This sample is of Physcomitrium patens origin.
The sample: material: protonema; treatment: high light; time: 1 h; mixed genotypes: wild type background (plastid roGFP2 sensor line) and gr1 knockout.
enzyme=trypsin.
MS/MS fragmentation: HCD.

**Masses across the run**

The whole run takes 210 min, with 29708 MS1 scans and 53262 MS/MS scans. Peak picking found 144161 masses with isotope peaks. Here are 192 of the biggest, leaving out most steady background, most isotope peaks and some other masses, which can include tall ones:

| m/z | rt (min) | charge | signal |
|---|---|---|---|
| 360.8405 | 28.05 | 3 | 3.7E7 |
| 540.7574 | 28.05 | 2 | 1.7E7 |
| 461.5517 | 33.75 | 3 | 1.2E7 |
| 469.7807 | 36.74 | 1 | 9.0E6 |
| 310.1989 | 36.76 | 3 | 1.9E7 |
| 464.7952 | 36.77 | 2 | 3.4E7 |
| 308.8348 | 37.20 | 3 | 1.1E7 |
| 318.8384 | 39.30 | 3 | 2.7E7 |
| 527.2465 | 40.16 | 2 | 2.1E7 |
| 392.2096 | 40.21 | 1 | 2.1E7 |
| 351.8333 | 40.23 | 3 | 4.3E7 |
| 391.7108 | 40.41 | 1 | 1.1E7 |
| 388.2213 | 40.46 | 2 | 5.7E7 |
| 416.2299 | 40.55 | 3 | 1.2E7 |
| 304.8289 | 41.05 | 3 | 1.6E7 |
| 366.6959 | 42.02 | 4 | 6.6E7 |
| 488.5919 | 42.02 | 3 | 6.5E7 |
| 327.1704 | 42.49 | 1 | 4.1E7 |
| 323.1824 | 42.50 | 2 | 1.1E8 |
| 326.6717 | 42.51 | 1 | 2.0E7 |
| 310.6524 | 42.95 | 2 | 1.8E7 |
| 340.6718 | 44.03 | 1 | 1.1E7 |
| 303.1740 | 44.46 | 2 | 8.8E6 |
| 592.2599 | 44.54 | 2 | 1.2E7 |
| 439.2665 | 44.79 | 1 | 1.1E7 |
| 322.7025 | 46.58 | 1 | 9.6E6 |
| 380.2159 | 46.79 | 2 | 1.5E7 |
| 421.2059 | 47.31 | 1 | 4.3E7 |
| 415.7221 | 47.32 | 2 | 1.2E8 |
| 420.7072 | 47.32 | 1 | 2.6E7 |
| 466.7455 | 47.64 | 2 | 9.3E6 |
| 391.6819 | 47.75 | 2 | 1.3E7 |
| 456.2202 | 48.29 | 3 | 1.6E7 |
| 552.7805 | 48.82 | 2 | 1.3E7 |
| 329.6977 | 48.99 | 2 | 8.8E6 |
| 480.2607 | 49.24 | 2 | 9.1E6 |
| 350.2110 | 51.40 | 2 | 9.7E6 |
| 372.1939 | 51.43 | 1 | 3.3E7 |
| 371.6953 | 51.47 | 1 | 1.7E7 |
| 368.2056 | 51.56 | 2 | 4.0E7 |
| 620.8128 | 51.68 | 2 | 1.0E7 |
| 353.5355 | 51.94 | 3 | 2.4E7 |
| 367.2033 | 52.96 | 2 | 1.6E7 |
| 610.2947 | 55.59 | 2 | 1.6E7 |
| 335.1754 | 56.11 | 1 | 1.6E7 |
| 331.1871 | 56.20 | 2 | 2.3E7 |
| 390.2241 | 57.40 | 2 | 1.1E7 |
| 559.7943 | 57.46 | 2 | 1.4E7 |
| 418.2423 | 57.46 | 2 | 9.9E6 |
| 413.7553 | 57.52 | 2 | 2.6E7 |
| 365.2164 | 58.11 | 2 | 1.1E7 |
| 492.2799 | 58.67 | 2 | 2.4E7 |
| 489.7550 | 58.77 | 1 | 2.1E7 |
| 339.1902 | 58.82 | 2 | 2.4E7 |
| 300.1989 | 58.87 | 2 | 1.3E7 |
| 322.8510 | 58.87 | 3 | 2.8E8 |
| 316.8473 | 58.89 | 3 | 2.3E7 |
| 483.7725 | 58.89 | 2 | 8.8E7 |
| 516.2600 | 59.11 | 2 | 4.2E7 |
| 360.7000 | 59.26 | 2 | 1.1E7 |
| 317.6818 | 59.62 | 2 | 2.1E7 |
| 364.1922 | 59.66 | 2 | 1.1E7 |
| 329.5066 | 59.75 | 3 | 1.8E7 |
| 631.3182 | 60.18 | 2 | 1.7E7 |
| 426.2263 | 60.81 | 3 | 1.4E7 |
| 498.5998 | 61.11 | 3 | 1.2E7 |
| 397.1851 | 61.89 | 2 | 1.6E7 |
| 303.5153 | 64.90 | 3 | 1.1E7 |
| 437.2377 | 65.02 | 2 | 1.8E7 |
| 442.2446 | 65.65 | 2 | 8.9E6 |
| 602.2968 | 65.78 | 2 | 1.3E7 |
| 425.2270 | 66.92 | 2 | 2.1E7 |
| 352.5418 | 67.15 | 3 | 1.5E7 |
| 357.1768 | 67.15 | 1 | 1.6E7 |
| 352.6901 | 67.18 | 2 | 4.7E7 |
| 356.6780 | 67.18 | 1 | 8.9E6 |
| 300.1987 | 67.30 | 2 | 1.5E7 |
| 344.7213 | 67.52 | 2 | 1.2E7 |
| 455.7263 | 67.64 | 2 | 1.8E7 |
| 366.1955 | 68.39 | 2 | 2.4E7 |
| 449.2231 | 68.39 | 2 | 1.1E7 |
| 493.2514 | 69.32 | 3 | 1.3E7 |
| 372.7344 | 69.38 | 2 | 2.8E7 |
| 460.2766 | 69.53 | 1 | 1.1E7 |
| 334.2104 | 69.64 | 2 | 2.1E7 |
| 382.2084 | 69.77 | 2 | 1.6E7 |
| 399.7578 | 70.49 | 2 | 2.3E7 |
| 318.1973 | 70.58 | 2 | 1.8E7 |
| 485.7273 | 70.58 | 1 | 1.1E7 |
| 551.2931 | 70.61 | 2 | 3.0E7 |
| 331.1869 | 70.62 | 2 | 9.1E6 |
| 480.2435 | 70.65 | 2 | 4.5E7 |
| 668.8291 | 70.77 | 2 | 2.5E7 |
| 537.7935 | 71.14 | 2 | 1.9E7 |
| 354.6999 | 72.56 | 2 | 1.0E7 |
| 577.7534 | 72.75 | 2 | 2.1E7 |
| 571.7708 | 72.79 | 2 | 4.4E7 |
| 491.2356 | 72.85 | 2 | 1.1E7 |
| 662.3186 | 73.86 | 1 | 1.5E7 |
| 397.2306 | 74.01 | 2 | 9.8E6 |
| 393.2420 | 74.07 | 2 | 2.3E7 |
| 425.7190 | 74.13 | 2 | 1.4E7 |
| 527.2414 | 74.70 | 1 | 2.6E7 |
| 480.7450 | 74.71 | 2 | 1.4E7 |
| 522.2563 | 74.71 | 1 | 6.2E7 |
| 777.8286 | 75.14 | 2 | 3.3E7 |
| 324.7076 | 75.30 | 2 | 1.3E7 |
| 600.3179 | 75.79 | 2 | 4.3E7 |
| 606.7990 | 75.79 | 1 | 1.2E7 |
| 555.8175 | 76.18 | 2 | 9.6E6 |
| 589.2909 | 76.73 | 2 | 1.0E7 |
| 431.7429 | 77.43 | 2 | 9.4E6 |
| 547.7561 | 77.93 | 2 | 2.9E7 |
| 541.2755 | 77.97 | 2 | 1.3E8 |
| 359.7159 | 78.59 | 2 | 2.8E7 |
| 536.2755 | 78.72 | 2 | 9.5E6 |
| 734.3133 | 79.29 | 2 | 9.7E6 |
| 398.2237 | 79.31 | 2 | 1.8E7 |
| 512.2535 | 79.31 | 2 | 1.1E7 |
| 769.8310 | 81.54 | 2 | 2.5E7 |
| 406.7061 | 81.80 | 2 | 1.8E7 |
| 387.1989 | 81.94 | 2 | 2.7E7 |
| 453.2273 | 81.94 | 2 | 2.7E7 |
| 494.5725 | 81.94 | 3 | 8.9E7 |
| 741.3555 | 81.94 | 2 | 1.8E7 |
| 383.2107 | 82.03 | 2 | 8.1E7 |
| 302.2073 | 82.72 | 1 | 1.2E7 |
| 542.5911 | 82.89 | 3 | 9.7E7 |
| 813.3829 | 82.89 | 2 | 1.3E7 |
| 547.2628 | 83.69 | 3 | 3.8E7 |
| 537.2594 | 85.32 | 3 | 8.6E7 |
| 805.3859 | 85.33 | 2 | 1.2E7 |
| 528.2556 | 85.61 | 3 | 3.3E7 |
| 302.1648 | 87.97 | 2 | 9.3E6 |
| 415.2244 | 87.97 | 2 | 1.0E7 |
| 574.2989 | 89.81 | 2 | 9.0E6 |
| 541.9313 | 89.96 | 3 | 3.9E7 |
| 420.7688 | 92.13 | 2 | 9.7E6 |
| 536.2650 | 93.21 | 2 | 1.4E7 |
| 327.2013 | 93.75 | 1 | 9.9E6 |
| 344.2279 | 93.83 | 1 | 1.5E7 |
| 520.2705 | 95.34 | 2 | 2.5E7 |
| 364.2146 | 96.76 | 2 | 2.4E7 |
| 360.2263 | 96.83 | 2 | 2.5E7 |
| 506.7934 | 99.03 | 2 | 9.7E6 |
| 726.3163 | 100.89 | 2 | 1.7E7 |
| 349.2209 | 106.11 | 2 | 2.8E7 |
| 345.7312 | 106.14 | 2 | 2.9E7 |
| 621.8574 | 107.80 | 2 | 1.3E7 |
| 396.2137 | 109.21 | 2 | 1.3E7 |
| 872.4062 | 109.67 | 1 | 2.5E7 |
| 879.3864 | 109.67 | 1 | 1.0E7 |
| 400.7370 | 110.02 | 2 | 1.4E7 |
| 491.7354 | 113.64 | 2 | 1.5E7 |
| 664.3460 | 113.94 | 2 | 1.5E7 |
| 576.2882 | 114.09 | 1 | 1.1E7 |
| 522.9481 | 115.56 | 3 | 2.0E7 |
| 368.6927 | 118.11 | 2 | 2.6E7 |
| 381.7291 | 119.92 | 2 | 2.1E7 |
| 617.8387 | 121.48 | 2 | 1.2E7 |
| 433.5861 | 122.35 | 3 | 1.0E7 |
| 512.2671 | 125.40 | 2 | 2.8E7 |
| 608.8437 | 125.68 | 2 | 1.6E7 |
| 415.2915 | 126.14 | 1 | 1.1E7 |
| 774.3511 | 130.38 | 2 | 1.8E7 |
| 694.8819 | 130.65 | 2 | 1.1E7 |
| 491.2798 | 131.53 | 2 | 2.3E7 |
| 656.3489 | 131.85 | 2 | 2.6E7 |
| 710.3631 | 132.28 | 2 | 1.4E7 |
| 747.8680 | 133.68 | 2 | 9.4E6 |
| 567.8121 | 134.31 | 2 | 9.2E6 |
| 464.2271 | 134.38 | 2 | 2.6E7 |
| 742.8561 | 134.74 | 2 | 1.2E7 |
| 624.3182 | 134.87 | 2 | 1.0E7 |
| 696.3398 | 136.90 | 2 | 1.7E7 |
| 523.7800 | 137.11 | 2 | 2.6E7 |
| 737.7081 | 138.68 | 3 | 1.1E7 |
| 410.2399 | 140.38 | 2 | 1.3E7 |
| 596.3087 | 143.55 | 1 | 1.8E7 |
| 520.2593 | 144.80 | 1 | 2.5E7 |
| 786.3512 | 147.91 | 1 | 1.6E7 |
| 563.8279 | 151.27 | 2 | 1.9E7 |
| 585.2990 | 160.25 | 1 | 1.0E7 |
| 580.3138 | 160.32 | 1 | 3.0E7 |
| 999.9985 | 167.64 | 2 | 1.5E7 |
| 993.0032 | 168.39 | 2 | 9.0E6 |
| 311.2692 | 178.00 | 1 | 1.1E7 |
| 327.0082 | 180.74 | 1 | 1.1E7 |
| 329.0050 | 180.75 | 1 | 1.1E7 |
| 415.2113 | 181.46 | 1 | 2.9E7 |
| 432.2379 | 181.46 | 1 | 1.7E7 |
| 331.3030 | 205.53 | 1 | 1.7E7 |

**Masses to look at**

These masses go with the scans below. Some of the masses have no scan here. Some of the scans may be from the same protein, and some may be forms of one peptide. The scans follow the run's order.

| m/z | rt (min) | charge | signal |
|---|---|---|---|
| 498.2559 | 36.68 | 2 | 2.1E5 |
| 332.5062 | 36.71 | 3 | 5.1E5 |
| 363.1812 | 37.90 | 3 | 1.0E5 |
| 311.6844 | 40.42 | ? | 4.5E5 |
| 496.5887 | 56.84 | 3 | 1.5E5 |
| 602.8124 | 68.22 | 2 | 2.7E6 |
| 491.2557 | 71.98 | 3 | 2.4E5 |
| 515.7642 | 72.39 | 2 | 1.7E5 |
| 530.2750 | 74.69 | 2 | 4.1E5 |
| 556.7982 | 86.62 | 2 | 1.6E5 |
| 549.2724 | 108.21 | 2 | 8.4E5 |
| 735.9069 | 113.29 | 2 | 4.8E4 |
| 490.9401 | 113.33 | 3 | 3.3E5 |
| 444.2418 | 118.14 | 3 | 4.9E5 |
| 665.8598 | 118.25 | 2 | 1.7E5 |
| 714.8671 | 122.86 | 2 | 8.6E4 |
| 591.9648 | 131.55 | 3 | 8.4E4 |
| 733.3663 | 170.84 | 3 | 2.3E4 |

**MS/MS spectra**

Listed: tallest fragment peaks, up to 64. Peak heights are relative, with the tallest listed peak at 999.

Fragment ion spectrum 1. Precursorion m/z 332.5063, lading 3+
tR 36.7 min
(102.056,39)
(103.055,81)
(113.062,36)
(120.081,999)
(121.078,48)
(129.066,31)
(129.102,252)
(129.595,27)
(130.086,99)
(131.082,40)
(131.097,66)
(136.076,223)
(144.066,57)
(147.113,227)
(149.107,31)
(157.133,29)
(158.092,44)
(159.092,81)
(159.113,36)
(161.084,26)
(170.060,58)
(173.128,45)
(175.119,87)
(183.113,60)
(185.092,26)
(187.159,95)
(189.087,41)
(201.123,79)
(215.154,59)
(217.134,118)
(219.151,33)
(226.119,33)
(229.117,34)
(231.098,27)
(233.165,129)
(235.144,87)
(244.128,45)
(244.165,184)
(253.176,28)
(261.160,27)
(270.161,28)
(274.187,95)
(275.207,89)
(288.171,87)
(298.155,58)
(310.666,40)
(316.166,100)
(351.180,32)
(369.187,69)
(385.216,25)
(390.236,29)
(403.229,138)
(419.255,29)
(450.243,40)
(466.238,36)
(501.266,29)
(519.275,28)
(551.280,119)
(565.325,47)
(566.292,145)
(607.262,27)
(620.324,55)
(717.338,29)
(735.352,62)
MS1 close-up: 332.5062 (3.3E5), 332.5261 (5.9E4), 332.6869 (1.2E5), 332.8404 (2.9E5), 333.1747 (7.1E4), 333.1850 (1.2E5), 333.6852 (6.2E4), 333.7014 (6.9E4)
Assigned peaks: imm E = 102.06; imm F = 120.08; y1-H2O = 129.10; y2-NH3++ = 129.60; y1-NH3 = 130.09; y1 = 147.11; a2 = 233.17; b2 = 261.16; y2 = 275.21; y5++ = 310.67; y3 = 390.24; y4-H2O = 501.27; y4 = 519.28; y5 = 620.32; y6-H2O = 717.34; y6 = 735.35
Hits:
* FLDTEDKK - 99%
Protein: Uncharacterized protein (LOC112294659, A0A2K1J472)

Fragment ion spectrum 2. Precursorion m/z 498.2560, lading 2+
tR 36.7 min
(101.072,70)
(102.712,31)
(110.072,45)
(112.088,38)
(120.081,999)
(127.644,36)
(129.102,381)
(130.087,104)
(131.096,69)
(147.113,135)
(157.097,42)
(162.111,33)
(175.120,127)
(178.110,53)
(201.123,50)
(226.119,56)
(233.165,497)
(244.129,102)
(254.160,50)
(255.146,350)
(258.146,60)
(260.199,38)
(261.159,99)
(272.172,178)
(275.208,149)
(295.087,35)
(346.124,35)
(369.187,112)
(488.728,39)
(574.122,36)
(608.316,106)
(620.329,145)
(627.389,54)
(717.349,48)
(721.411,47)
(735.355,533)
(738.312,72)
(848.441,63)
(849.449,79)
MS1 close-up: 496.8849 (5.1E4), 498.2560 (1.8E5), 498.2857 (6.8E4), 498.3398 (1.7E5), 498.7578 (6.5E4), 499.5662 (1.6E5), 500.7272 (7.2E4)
The same neutral mass as scan 1, in a different charge state and at about the same time. The peaks in common include scan 1's b2, y1, y2, y5 and y6.
Assigned peaks: imm F = 120.08; y1-H2O = 129.10; y1-NH3 = 130.09; y1 = 147.11; a2 = 233.17; internal DK = 244.13; b2 = 261.16; y2 = 275.21; internal DTE = 346.12; y5 = 620.33; y6-H2O = 717.35; y6 = 735.36; y7 = 848.44
Hits:
* FLDTEDKK - 98%
Protein: Uncharacterized protein (LOC112294659, A0A2K1J472)

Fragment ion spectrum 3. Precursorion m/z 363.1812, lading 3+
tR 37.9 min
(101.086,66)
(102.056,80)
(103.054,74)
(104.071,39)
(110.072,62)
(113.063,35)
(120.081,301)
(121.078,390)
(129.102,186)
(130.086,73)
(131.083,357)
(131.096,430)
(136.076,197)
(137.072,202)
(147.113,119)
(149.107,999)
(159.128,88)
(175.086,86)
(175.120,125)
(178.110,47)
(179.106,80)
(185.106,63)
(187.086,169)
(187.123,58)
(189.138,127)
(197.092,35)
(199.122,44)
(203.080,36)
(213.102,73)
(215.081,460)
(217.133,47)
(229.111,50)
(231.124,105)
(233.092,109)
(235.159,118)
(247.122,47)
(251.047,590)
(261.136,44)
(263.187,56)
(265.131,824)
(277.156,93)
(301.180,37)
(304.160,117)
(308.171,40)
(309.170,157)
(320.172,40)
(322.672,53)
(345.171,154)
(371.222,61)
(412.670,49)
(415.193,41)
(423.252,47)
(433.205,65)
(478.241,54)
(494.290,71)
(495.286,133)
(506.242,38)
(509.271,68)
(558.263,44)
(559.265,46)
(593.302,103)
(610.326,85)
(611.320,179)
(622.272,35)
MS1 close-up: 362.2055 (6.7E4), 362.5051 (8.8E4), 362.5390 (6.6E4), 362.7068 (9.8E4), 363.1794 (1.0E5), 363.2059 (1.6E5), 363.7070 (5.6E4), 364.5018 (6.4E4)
Assigned peaks: no assignments
Hits: unidentified

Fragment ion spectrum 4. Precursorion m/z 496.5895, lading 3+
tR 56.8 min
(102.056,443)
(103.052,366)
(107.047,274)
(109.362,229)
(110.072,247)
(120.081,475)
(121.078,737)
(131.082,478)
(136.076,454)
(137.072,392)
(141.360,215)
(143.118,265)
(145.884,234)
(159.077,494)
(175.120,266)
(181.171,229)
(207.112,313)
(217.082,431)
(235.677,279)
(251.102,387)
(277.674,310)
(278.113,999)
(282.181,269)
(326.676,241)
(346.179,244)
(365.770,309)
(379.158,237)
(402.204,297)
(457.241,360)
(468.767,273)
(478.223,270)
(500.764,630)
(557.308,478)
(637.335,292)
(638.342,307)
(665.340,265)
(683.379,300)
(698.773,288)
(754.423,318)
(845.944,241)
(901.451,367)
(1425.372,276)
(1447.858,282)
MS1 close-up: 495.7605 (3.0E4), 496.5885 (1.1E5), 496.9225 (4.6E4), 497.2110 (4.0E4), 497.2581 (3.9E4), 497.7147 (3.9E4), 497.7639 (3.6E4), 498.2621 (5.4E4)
Assigned peaks: imm E = 102.06; a2 = 131.08; b2 = 159.08; y1 = 175.12; y5++ = 277.67; y9-CH4SO++ = 468.77; y9++ = 500.76; y10++ = 557.31; y12++ = 665.34; y6 = 683.38; y7 = 754.42; y8 = 901.45
Hits:
* TGSEIVM[Oxidation]AEGPKPR - 99%
Protein: SRP54-type proteins GTP-binding domain-containing protein (LOC112294564, A0A2K1J3Y4)

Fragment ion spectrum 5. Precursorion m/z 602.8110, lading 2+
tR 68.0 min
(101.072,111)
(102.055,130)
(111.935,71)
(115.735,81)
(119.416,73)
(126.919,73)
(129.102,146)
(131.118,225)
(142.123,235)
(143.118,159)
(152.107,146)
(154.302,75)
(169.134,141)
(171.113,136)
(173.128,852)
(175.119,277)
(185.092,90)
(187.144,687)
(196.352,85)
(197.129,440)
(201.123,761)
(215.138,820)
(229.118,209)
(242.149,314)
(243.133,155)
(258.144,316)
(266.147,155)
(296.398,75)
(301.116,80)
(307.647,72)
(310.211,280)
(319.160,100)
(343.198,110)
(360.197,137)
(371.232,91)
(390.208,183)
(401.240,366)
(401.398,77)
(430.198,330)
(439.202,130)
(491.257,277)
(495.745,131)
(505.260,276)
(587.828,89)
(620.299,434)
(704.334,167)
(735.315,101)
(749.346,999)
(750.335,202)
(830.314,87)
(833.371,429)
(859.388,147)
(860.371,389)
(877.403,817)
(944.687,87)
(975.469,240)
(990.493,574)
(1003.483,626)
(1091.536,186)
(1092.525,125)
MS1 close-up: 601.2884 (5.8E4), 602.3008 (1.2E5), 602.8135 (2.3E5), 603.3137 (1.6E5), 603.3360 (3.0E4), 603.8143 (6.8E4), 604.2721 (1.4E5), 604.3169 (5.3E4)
Assigned peaks: imm Q = 101.07; imm E = 102.06; y1 = 175.12; a2 = 187.14; b2-H2O = 197.13; b2 = 215.14; internal LQ = 242.15; b3-H2O = 310.21; internal TLQ = 343.20; y3 = 390.21; y7-H2O++ = 430.20; y7++ = 439.20; y4 = 491.26; y8++ = 495.75; y5 = 620.30; y6 = 749.35; y7-H2O = 859.39; y7-NH3 = 860.37; y7 = 877.40; y8 = 990.49; y9 = 1091.54
Hits:
* LTLQEETSQR - 99%
Protein: Uncharacterized protein (A0A7I4A875)

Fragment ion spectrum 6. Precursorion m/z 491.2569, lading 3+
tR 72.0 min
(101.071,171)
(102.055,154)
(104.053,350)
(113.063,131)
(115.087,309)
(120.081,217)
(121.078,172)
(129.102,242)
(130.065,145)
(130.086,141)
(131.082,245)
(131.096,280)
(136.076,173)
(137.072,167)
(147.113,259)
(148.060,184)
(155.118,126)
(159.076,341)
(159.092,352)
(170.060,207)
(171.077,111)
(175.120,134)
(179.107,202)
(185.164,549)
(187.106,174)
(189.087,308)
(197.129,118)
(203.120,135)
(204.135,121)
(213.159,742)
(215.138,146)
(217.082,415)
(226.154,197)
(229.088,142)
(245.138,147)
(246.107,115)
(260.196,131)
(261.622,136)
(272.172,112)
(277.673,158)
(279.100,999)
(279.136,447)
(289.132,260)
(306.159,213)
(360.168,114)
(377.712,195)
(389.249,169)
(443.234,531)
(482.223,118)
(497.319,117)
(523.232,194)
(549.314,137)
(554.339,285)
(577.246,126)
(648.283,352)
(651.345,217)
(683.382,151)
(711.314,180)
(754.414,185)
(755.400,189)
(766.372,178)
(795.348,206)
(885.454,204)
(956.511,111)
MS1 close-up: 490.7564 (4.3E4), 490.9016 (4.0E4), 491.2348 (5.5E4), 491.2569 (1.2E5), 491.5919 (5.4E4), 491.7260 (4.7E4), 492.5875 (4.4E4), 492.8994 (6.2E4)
Compared with scan 4, this peptide measures about 16.00 Da lighter. The peaks in common include that scan's b2, y1, y5++, y6 and y7. Shifted by that mass, divided by the ion's charge: scan 4's y8 to 885.45, y10++ to 549.31.
Assigned peaks: imm E = 102.06; imm M = 104.05; a2 = 131.08; b2 = 159.08; y1 = 175.12; b3 = 246.11; y2 = 272.17; y5++ = 277.67; y7++ = 377.71; y8++ = 443.23; y4 = 497.32; y10++ = 549.31; y5 = 554.34; y6 = 683.38; y7 = 754.41; y8 = 885.45
Hits:
* TGSEIVMAEGPKPR - 99%
Protein: SRP54-type proteins GTP-binding domain-containing protein (LOC112294564, A0A2K1J3Y4)

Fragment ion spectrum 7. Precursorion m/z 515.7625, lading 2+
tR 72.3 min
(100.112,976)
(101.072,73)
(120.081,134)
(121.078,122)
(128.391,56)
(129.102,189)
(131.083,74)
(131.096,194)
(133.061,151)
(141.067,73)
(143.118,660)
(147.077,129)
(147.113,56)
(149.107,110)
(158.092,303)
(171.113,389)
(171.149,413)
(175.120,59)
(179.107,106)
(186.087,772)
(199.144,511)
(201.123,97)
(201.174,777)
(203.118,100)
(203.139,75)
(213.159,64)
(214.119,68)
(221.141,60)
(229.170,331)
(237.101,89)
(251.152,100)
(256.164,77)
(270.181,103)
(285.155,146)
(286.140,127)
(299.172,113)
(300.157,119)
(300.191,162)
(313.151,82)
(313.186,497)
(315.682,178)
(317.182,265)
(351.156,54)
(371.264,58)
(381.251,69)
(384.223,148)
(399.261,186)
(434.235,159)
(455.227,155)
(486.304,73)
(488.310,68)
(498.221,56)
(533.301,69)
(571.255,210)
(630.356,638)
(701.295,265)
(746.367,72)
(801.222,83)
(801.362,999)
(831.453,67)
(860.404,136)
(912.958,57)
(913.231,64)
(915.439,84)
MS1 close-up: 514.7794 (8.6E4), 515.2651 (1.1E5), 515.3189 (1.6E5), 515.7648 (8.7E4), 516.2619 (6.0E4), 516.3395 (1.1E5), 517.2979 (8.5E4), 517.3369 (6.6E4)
Assigned peaks: a2 = 143.12; y1-NH3 = 158.09; b2 = 171.11; y1 = 175.12; b3 = 286.14; y6++ = 315.68; y4 = 434.24; b5 = 498.22; y5 = 533.30; y6 = 630.36; y8 = 860.40
Hits:
* GLDDPVASTR - 99%
Protein: TOG domain-containing protein (LOC112274808, A0A2K1IMT6)

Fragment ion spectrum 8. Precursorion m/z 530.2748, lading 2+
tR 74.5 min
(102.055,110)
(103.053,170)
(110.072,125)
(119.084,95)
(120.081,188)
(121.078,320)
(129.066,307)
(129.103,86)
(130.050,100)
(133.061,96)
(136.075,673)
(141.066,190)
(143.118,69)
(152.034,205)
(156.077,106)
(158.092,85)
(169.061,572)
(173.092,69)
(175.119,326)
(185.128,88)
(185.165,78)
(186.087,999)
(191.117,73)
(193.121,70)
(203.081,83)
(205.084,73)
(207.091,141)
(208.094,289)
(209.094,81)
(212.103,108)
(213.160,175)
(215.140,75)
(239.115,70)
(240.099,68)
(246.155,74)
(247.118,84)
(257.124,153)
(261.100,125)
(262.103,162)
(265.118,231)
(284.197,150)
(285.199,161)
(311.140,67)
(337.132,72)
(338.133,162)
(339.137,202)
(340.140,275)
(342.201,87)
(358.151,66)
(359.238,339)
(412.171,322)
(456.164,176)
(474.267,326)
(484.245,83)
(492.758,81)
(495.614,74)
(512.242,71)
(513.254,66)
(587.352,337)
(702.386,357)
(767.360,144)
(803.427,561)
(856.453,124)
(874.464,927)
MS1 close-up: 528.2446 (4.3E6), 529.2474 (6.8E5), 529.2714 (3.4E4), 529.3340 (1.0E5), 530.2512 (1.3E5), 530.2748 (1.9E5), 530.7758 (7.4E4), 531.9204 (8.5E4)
Assigned peaks: a2 = 158.09; b2-NH3 = 169.06; internal AT = 173.09; y1 = 175.12; internal IA = 185.13; b2 = 186.09; b3-H2O = 239.12; b3-NH3 = 240.10; y2 = 246.16; b3 = 257.12; internal IDI = 342.20; y3 = 359.24; y4 = 474.27; y9-H2O++ = 492.76; y5 = 587.35; y7 = 803.43; y8-H2O = 856.45; y8 = 874.46
Hits:
* GQATDIDIAR - 99%
Protein: ATP-dependent Clp protease proteolytic subunit (LOC112294115, A0A2K1L387)

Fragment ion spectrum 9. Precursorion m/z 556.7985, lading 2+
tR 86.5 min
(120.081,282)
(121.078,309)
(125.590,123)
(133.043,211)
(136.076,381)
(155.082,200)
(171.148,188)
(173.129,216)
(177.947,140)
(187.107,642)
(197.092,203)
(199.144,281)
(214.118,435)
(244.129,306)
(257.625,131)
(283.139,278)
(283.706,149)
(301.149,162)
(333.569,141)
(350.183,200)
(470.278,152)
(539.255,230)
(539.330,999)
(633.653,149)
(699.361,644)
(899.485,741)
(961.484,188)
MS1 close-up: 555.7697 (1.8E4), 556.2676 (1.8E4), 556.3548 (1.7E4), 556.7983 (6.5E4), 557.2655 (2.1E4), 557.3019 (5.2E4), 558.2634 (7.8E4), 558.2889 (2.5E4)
Assigned peaks: imm C(cam) = 133.04; internal PG = 155.08; b2-NH3 = 197.09; b2 = 214.12; b3-H2O = 283.14; b3 = 301.15; y6++ = 350.18; y5 = 539.33; y6 = 699.36; y8 = 899.49
Hits:
* VNSLC[Carbamidomethyl]PGPLR - 90%
Protein: Uncharacterized protein (LOC112294659, A0A2K1J472)

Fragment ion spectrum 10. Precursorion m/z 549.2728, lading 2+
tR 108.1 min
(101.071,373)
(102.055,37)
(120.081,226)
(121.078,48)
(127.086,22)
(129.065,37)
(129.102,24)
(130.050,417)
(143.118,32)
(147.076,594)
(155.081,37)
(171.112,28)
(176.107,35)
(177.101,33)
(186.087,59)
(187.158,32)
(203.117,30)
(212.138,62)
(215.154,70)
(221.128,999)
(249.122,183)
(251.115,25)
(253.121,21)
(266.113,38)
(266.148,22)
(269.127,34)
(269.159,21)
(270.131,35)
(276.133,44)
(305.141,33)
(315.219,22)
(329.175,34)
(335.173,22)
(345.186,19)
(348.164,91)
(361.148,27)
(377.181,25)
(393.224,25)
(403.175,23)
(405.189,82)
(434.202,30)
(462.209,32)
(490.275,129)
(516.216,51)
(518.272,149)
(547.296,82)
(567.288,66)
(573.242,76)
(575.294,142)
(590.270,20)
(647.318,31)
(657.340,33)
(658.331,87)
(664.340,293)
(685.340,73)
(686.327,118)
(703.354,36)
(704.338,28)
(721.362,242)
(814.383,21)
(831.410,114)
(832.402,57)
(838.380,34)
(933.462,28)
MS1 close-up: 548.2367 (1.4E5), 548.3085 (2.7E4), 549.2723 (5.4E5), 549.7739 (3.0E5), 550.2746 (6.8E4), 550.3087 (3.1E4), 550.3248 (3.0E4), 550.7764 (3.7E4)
Assigned peaks: imm F = 120.08; b2-H2O = 212.14; y4++ = 276.13; b3 = 377.18; b4 = 434.20; b5 = 547.30; y5-NH3 = 647.32; y5 = 664.34; y6-H2O = 703.35; y6-NH3 = 704.34; y6 = 721.36
Hits:
* KTM[Oxidation]GLDNFR - 90%
Protein: Uncharacterized protein (PHYPA_001516, A0A2K1LAP3)

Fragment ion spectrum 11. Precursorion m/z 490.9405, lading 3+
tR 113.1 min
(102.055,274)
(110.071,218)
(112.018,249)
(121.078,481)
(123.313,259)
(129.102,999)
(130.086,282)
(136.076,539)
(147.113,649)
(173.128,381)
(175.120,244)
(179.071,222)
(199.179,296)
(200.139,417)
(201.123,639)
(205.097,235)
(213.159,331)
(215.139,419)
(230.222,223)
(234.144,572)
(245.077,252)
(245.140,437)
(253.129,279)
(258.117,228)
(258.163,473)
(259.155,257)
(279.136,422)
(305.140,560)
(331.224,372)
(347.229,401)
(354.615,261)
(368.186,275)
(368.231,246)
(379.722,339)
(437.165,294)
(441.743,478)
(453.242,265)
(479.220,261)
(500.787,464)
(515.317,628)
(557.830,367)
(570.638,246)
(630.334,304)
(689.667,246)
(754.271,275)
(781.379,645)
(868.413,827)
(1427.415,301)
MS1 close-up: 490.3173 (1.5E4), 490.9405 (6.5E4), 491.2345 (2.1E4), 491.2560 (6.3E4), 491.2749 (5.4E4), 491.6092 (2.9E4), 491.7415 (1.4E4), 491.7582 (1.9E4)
Assigned peaks: a1 = 102.06; y1-H2O = 129.10; y1-NH3 = 130.09; y1 = 147.11; y4-NH3++ = 201.12; y2 = 234.14; b2 = 245.08; y5++ = 258.16; y3 = 347.23; y7++ = 379.72; y9++ = 500.79; y5 = 515.32
Hits:
* EDLLLEKDPALSK - 99%
Protein: Uncharacterized protein (LOC112284870, A0A2K1KAR8)

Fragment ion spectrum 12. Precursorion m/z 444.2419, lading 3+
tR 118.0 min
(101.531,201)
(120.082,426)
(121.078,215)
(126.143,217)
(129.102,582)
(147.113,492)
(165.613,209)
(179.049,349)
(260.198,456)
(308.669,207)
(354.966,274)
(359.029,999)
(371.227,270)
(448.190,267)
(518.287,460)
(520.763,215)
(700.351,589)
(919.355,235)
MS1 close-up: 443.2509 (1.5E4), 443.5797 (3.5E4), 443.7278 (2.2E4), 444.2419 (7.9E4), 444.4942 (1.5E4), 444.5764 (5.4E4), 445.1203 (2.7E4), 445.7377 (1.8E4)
Assigned peaks: y1-H2O = 129.10; y1 = 147.11; y2 = 260.20; b3 = 371.23; y4 = 518.29; b6 = 700.35
Hits:
* KELVDDIEELK - 99%
Protein: Cyanobacterial aminoacyl-tRNA synthetase CAAD domain-containing protein (LOC112286070, A0A2K1K7R8)

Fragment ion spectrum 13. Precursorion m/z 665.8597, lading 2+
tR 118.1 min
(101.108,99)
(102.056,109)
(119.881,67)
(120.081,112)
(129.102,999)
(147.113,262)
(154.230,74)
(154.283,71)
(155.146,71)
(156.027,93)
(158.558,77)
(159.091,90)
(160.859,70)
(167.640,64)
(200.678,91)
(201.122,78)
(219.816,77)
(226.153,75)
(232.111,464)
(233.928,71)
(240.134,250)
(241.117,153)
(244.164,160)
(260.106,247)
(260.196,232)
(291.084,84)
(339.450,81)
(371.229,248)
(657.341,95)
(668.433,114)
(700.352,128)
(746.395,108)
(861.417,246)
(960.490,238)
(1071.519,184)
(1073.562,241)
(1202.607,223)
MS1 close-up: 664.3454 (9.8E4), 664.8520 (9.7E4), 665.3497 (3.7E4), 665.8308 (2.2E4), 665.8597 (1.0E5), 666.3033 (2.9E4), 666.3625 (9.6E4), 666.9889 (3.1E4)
The same neutral mass as scan 12, at another charge and at about the same time. The peaks in common include that scan's b3, b6, y1 and y2.
Assigned peaks: a1 = 101.11; imm E = 102.06; y1-H2O = 129.10; y1 = 147.11; b2-H2O = 240.13; b2-NH3 = 241.12; y2 = 260.20; b3 = 371.23; precursor-NH3++ = 657.34; b6 = 700.35; y6 = 746.40; y7 = 861.42; y8 = 960.49; b9 = 1071.52; y9 = 1073.56; y10 = 1202.61
Hits:
* KELVDDIEELK - 99%
Protein: Cyanobacterial aminoacyl-tRNA synthetase CAAD domain-containing protein (LOC112286070, A0A2K1K7R8)

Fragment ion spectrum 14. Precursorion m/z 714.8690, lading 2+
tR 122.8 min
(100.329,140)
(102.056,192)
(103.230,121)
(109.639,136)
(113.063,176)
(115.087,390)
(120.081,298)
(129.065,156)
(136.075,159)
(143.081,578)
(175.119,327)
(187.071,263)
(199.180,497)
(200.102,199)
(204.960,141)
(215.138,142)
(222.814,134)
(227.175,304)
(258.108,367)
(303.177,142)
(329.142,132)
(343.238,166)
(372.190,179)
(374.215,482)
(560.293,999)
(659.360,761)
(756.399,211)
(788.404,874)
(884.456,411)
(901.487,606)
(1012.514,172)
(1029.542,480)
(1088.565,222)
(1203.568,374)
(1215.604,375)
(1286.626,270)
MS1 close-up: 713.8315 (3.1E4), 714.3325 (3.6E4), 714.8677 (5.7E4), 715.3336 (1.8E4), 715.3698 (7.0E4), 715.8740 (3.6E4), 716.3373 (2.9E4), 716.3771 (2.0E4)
Assigned peaks: imm E = 102.06; a2 = 115.09; internal AG = 129.07; b2 = 143.08; y1 = 175.12; internal GE = 187.07; internal AQ = 200.10; internal EQ = 258.11; y2 = 303.18; internal AAGE = 329.14; y3 = 374.22; y4 = 560.29; y5 = 659.36; y6 = 788.40; y7-NH3 = 884.46; y7 = 901.49; y8-NH3 = 1012.51; y8 = 1029.54; y10 = 1215.60
Hits:
* AAAGEQLEVWAQR - 99%
Protein: SRP54-type proteins GTP-binding domain-containing protein (LOC112294564, A0A2K1J3Y4)

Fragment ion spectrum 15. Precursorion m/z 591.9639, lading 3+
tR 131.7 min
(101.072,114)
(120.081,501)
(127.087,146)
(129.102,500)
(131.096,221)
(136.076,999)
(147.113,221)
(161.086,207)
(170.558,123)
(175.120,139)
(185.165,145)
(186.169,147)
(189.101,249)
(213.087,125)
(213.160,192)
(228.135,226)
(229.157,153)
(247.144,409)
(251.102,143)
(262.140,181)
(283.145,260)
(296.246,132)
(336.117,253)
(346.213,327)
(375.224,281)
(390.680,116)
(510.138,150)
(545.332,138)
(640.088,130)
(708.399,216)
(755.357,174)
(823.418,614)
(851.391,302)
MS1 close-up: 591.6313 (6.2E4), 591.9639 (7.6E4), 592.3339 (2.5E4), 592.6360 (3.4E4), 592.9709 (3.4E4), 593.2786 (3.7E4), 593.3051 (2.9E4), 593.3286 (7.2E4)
Assigned peaks: imm F = 120.08; y1-H2O = 129.10; imm Y = 136.08; y1 = 147.11; internal PD = 213.09; y2 = 262.14; a2 = 283.15; internal DYG = 336.12; y3 = 375.22; b6++ = 390.68; y5 = 545.33; y6 = 708.40; y7 = 823.42; b7 = 851.39
Hits:
* YFKPDEAVDYGLIDK isolated at M+1 - 50%
* YFKPDEAVDYGIIDK isolated at M+1 - 50%
The sequence fits with Ile and with Leu.
Protein: ATP-dependent Clp protease proteolytic subunit (LOC112294115, A0A2K1L387)

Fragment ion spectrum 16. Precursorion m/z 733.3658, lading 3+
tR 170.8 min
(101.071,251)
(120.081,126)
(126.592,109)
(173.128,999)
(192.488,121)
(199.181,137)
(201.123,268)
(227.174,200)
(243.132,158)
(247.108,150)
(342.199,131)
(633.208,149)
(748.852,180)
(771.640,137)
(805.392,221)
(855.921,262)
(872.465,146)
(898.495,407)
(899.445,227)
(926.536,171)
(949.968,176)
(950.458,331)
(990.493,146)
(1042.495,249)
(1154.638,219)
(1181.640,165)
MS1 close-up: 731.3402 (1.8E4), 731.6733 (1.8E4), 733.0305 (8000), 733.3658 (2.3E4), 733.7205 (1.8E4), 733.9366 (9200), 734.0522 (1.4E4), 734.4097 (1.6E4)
Assigned peaks: imm F = 120.08; y12++ = 748.85; y13++ = 805.39; y14++ = 855.92; y15++ = 899.45; y16++ = 949.97; y19++ = 1042.50
Hits:
* LGGATSTIMC[Carbamidomethyl]DLLAFEADRR isolated at M+1 - 90%
Protein: V-type proton ATPase subunit (LOC112272923, A9U0C7)

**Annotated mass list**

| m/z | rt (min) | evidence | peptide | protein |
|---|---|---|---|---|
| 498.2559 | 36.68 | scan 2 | FLDTEDKK | Uncharacterized protein (A0A2K1J472) |
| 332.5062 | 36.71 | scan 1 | FLDTEDKK | Uncharacterized protein (A0A2K1J472) |
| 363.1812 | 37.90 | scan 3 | not assigned | - |
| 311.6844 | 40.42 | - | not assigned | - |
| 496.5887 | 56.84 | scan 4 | TGSEIVM[Oxidation]AEGPKPR | SRP54-type proteins GTP-binding domain-containing protein (A0A2K1J3Y4) |
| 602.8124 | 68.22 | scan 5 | LTLQEETSQR | Uncharacterized protein (A0A7I4A875) |
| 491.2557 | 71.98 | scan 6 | TGSEIVMAEGPKPR | SRP54-type proteins GTP-binding domain-containing protein (A0A2K1J3Y4) |
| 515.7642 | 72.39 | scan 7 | GLDDPVASTR | TOG domain-containing protein (A0A2K1IMT6) |
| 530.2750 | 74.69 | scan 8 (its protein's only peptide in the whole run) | GQATDIDIAR | ATP-dependent Clp protease proteolytic subunit (A0A2K1L387) (rests on one peptide) |
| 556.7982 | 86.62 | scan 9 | VNSLC[Carbamidomethyl]PGPLR | Uncharacterized protein (A0A2K1J472) |
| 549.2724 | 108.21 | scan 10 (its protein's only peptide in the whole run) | KTM[Oxidation]GLDNFR | Uncharacterized protein (A0A2K1LAP3) (rests on one peptide) |
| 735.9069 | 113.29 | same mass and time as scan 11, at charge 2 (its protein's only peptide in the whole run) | EDLLLEKDPALSK | Uncharacterized protein (A0A2K1KAR8) (rests on one peptide) |
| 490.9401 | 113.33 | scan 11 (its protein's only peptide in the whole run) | EDLLLEKDPALSK | Uncharacterized protein (A0A2K1KAR8) (rests on one peptide) |
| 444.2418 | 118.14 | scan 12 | KELVDDIEELK | Cyanobacterial aminoacyl-tRNA synthetase CAAD domain-containing protein (A0A2K1K7R8) |
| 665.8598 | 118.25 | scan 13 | KELVDDIEELK | Cyanobacterial aminoacyl-tRNA synthetase CAAD domain-containing protein (A0A2K1K7R8) |
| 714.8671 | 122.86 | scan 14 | AAAGEQLEVWAQR | SRP54-type proteins GTP-binding domain-containing protein (A0A2K1J3Y4) |
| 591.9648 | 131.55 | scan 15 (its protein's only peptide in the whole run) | YFKPDEAVDYGLIDK isolated at M+1 (I or L uncertain) | ATP-dependent Clp protease proteolytic subunit (A0A2K1L387) (rests on one peptide) |
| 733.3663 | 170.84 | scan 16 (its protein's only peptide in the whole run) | LGGATSTIMC[Carbamidomethyl]DLLAFEADRR isolated at M+1 | V-type proton ATPase subunit (A9U0C7) (rests on one peptide) |

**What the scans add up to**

- Scans 1, 2 and 9: 2 peptides of Uncharacterized protein (LOC112294659, A0A2K1J472). These scans cover residues 231-240 and 247-254 of its 306 residues.
- Scans 4, 6 and 14: 2 peptides of SRP54-type proteins GTP-binding domain-containing protein (LOC112294564, A0A2K1J3Y4). These scans cover residues 225-251 of its 386 residues.
- Scans 8 and 15: 2 peptides of ATP-dependent Clp protease proteolytic subunit (LOC112294115, A0A2K1L387). These scans cover residues 251-260 and 294-308 of its 330 residues.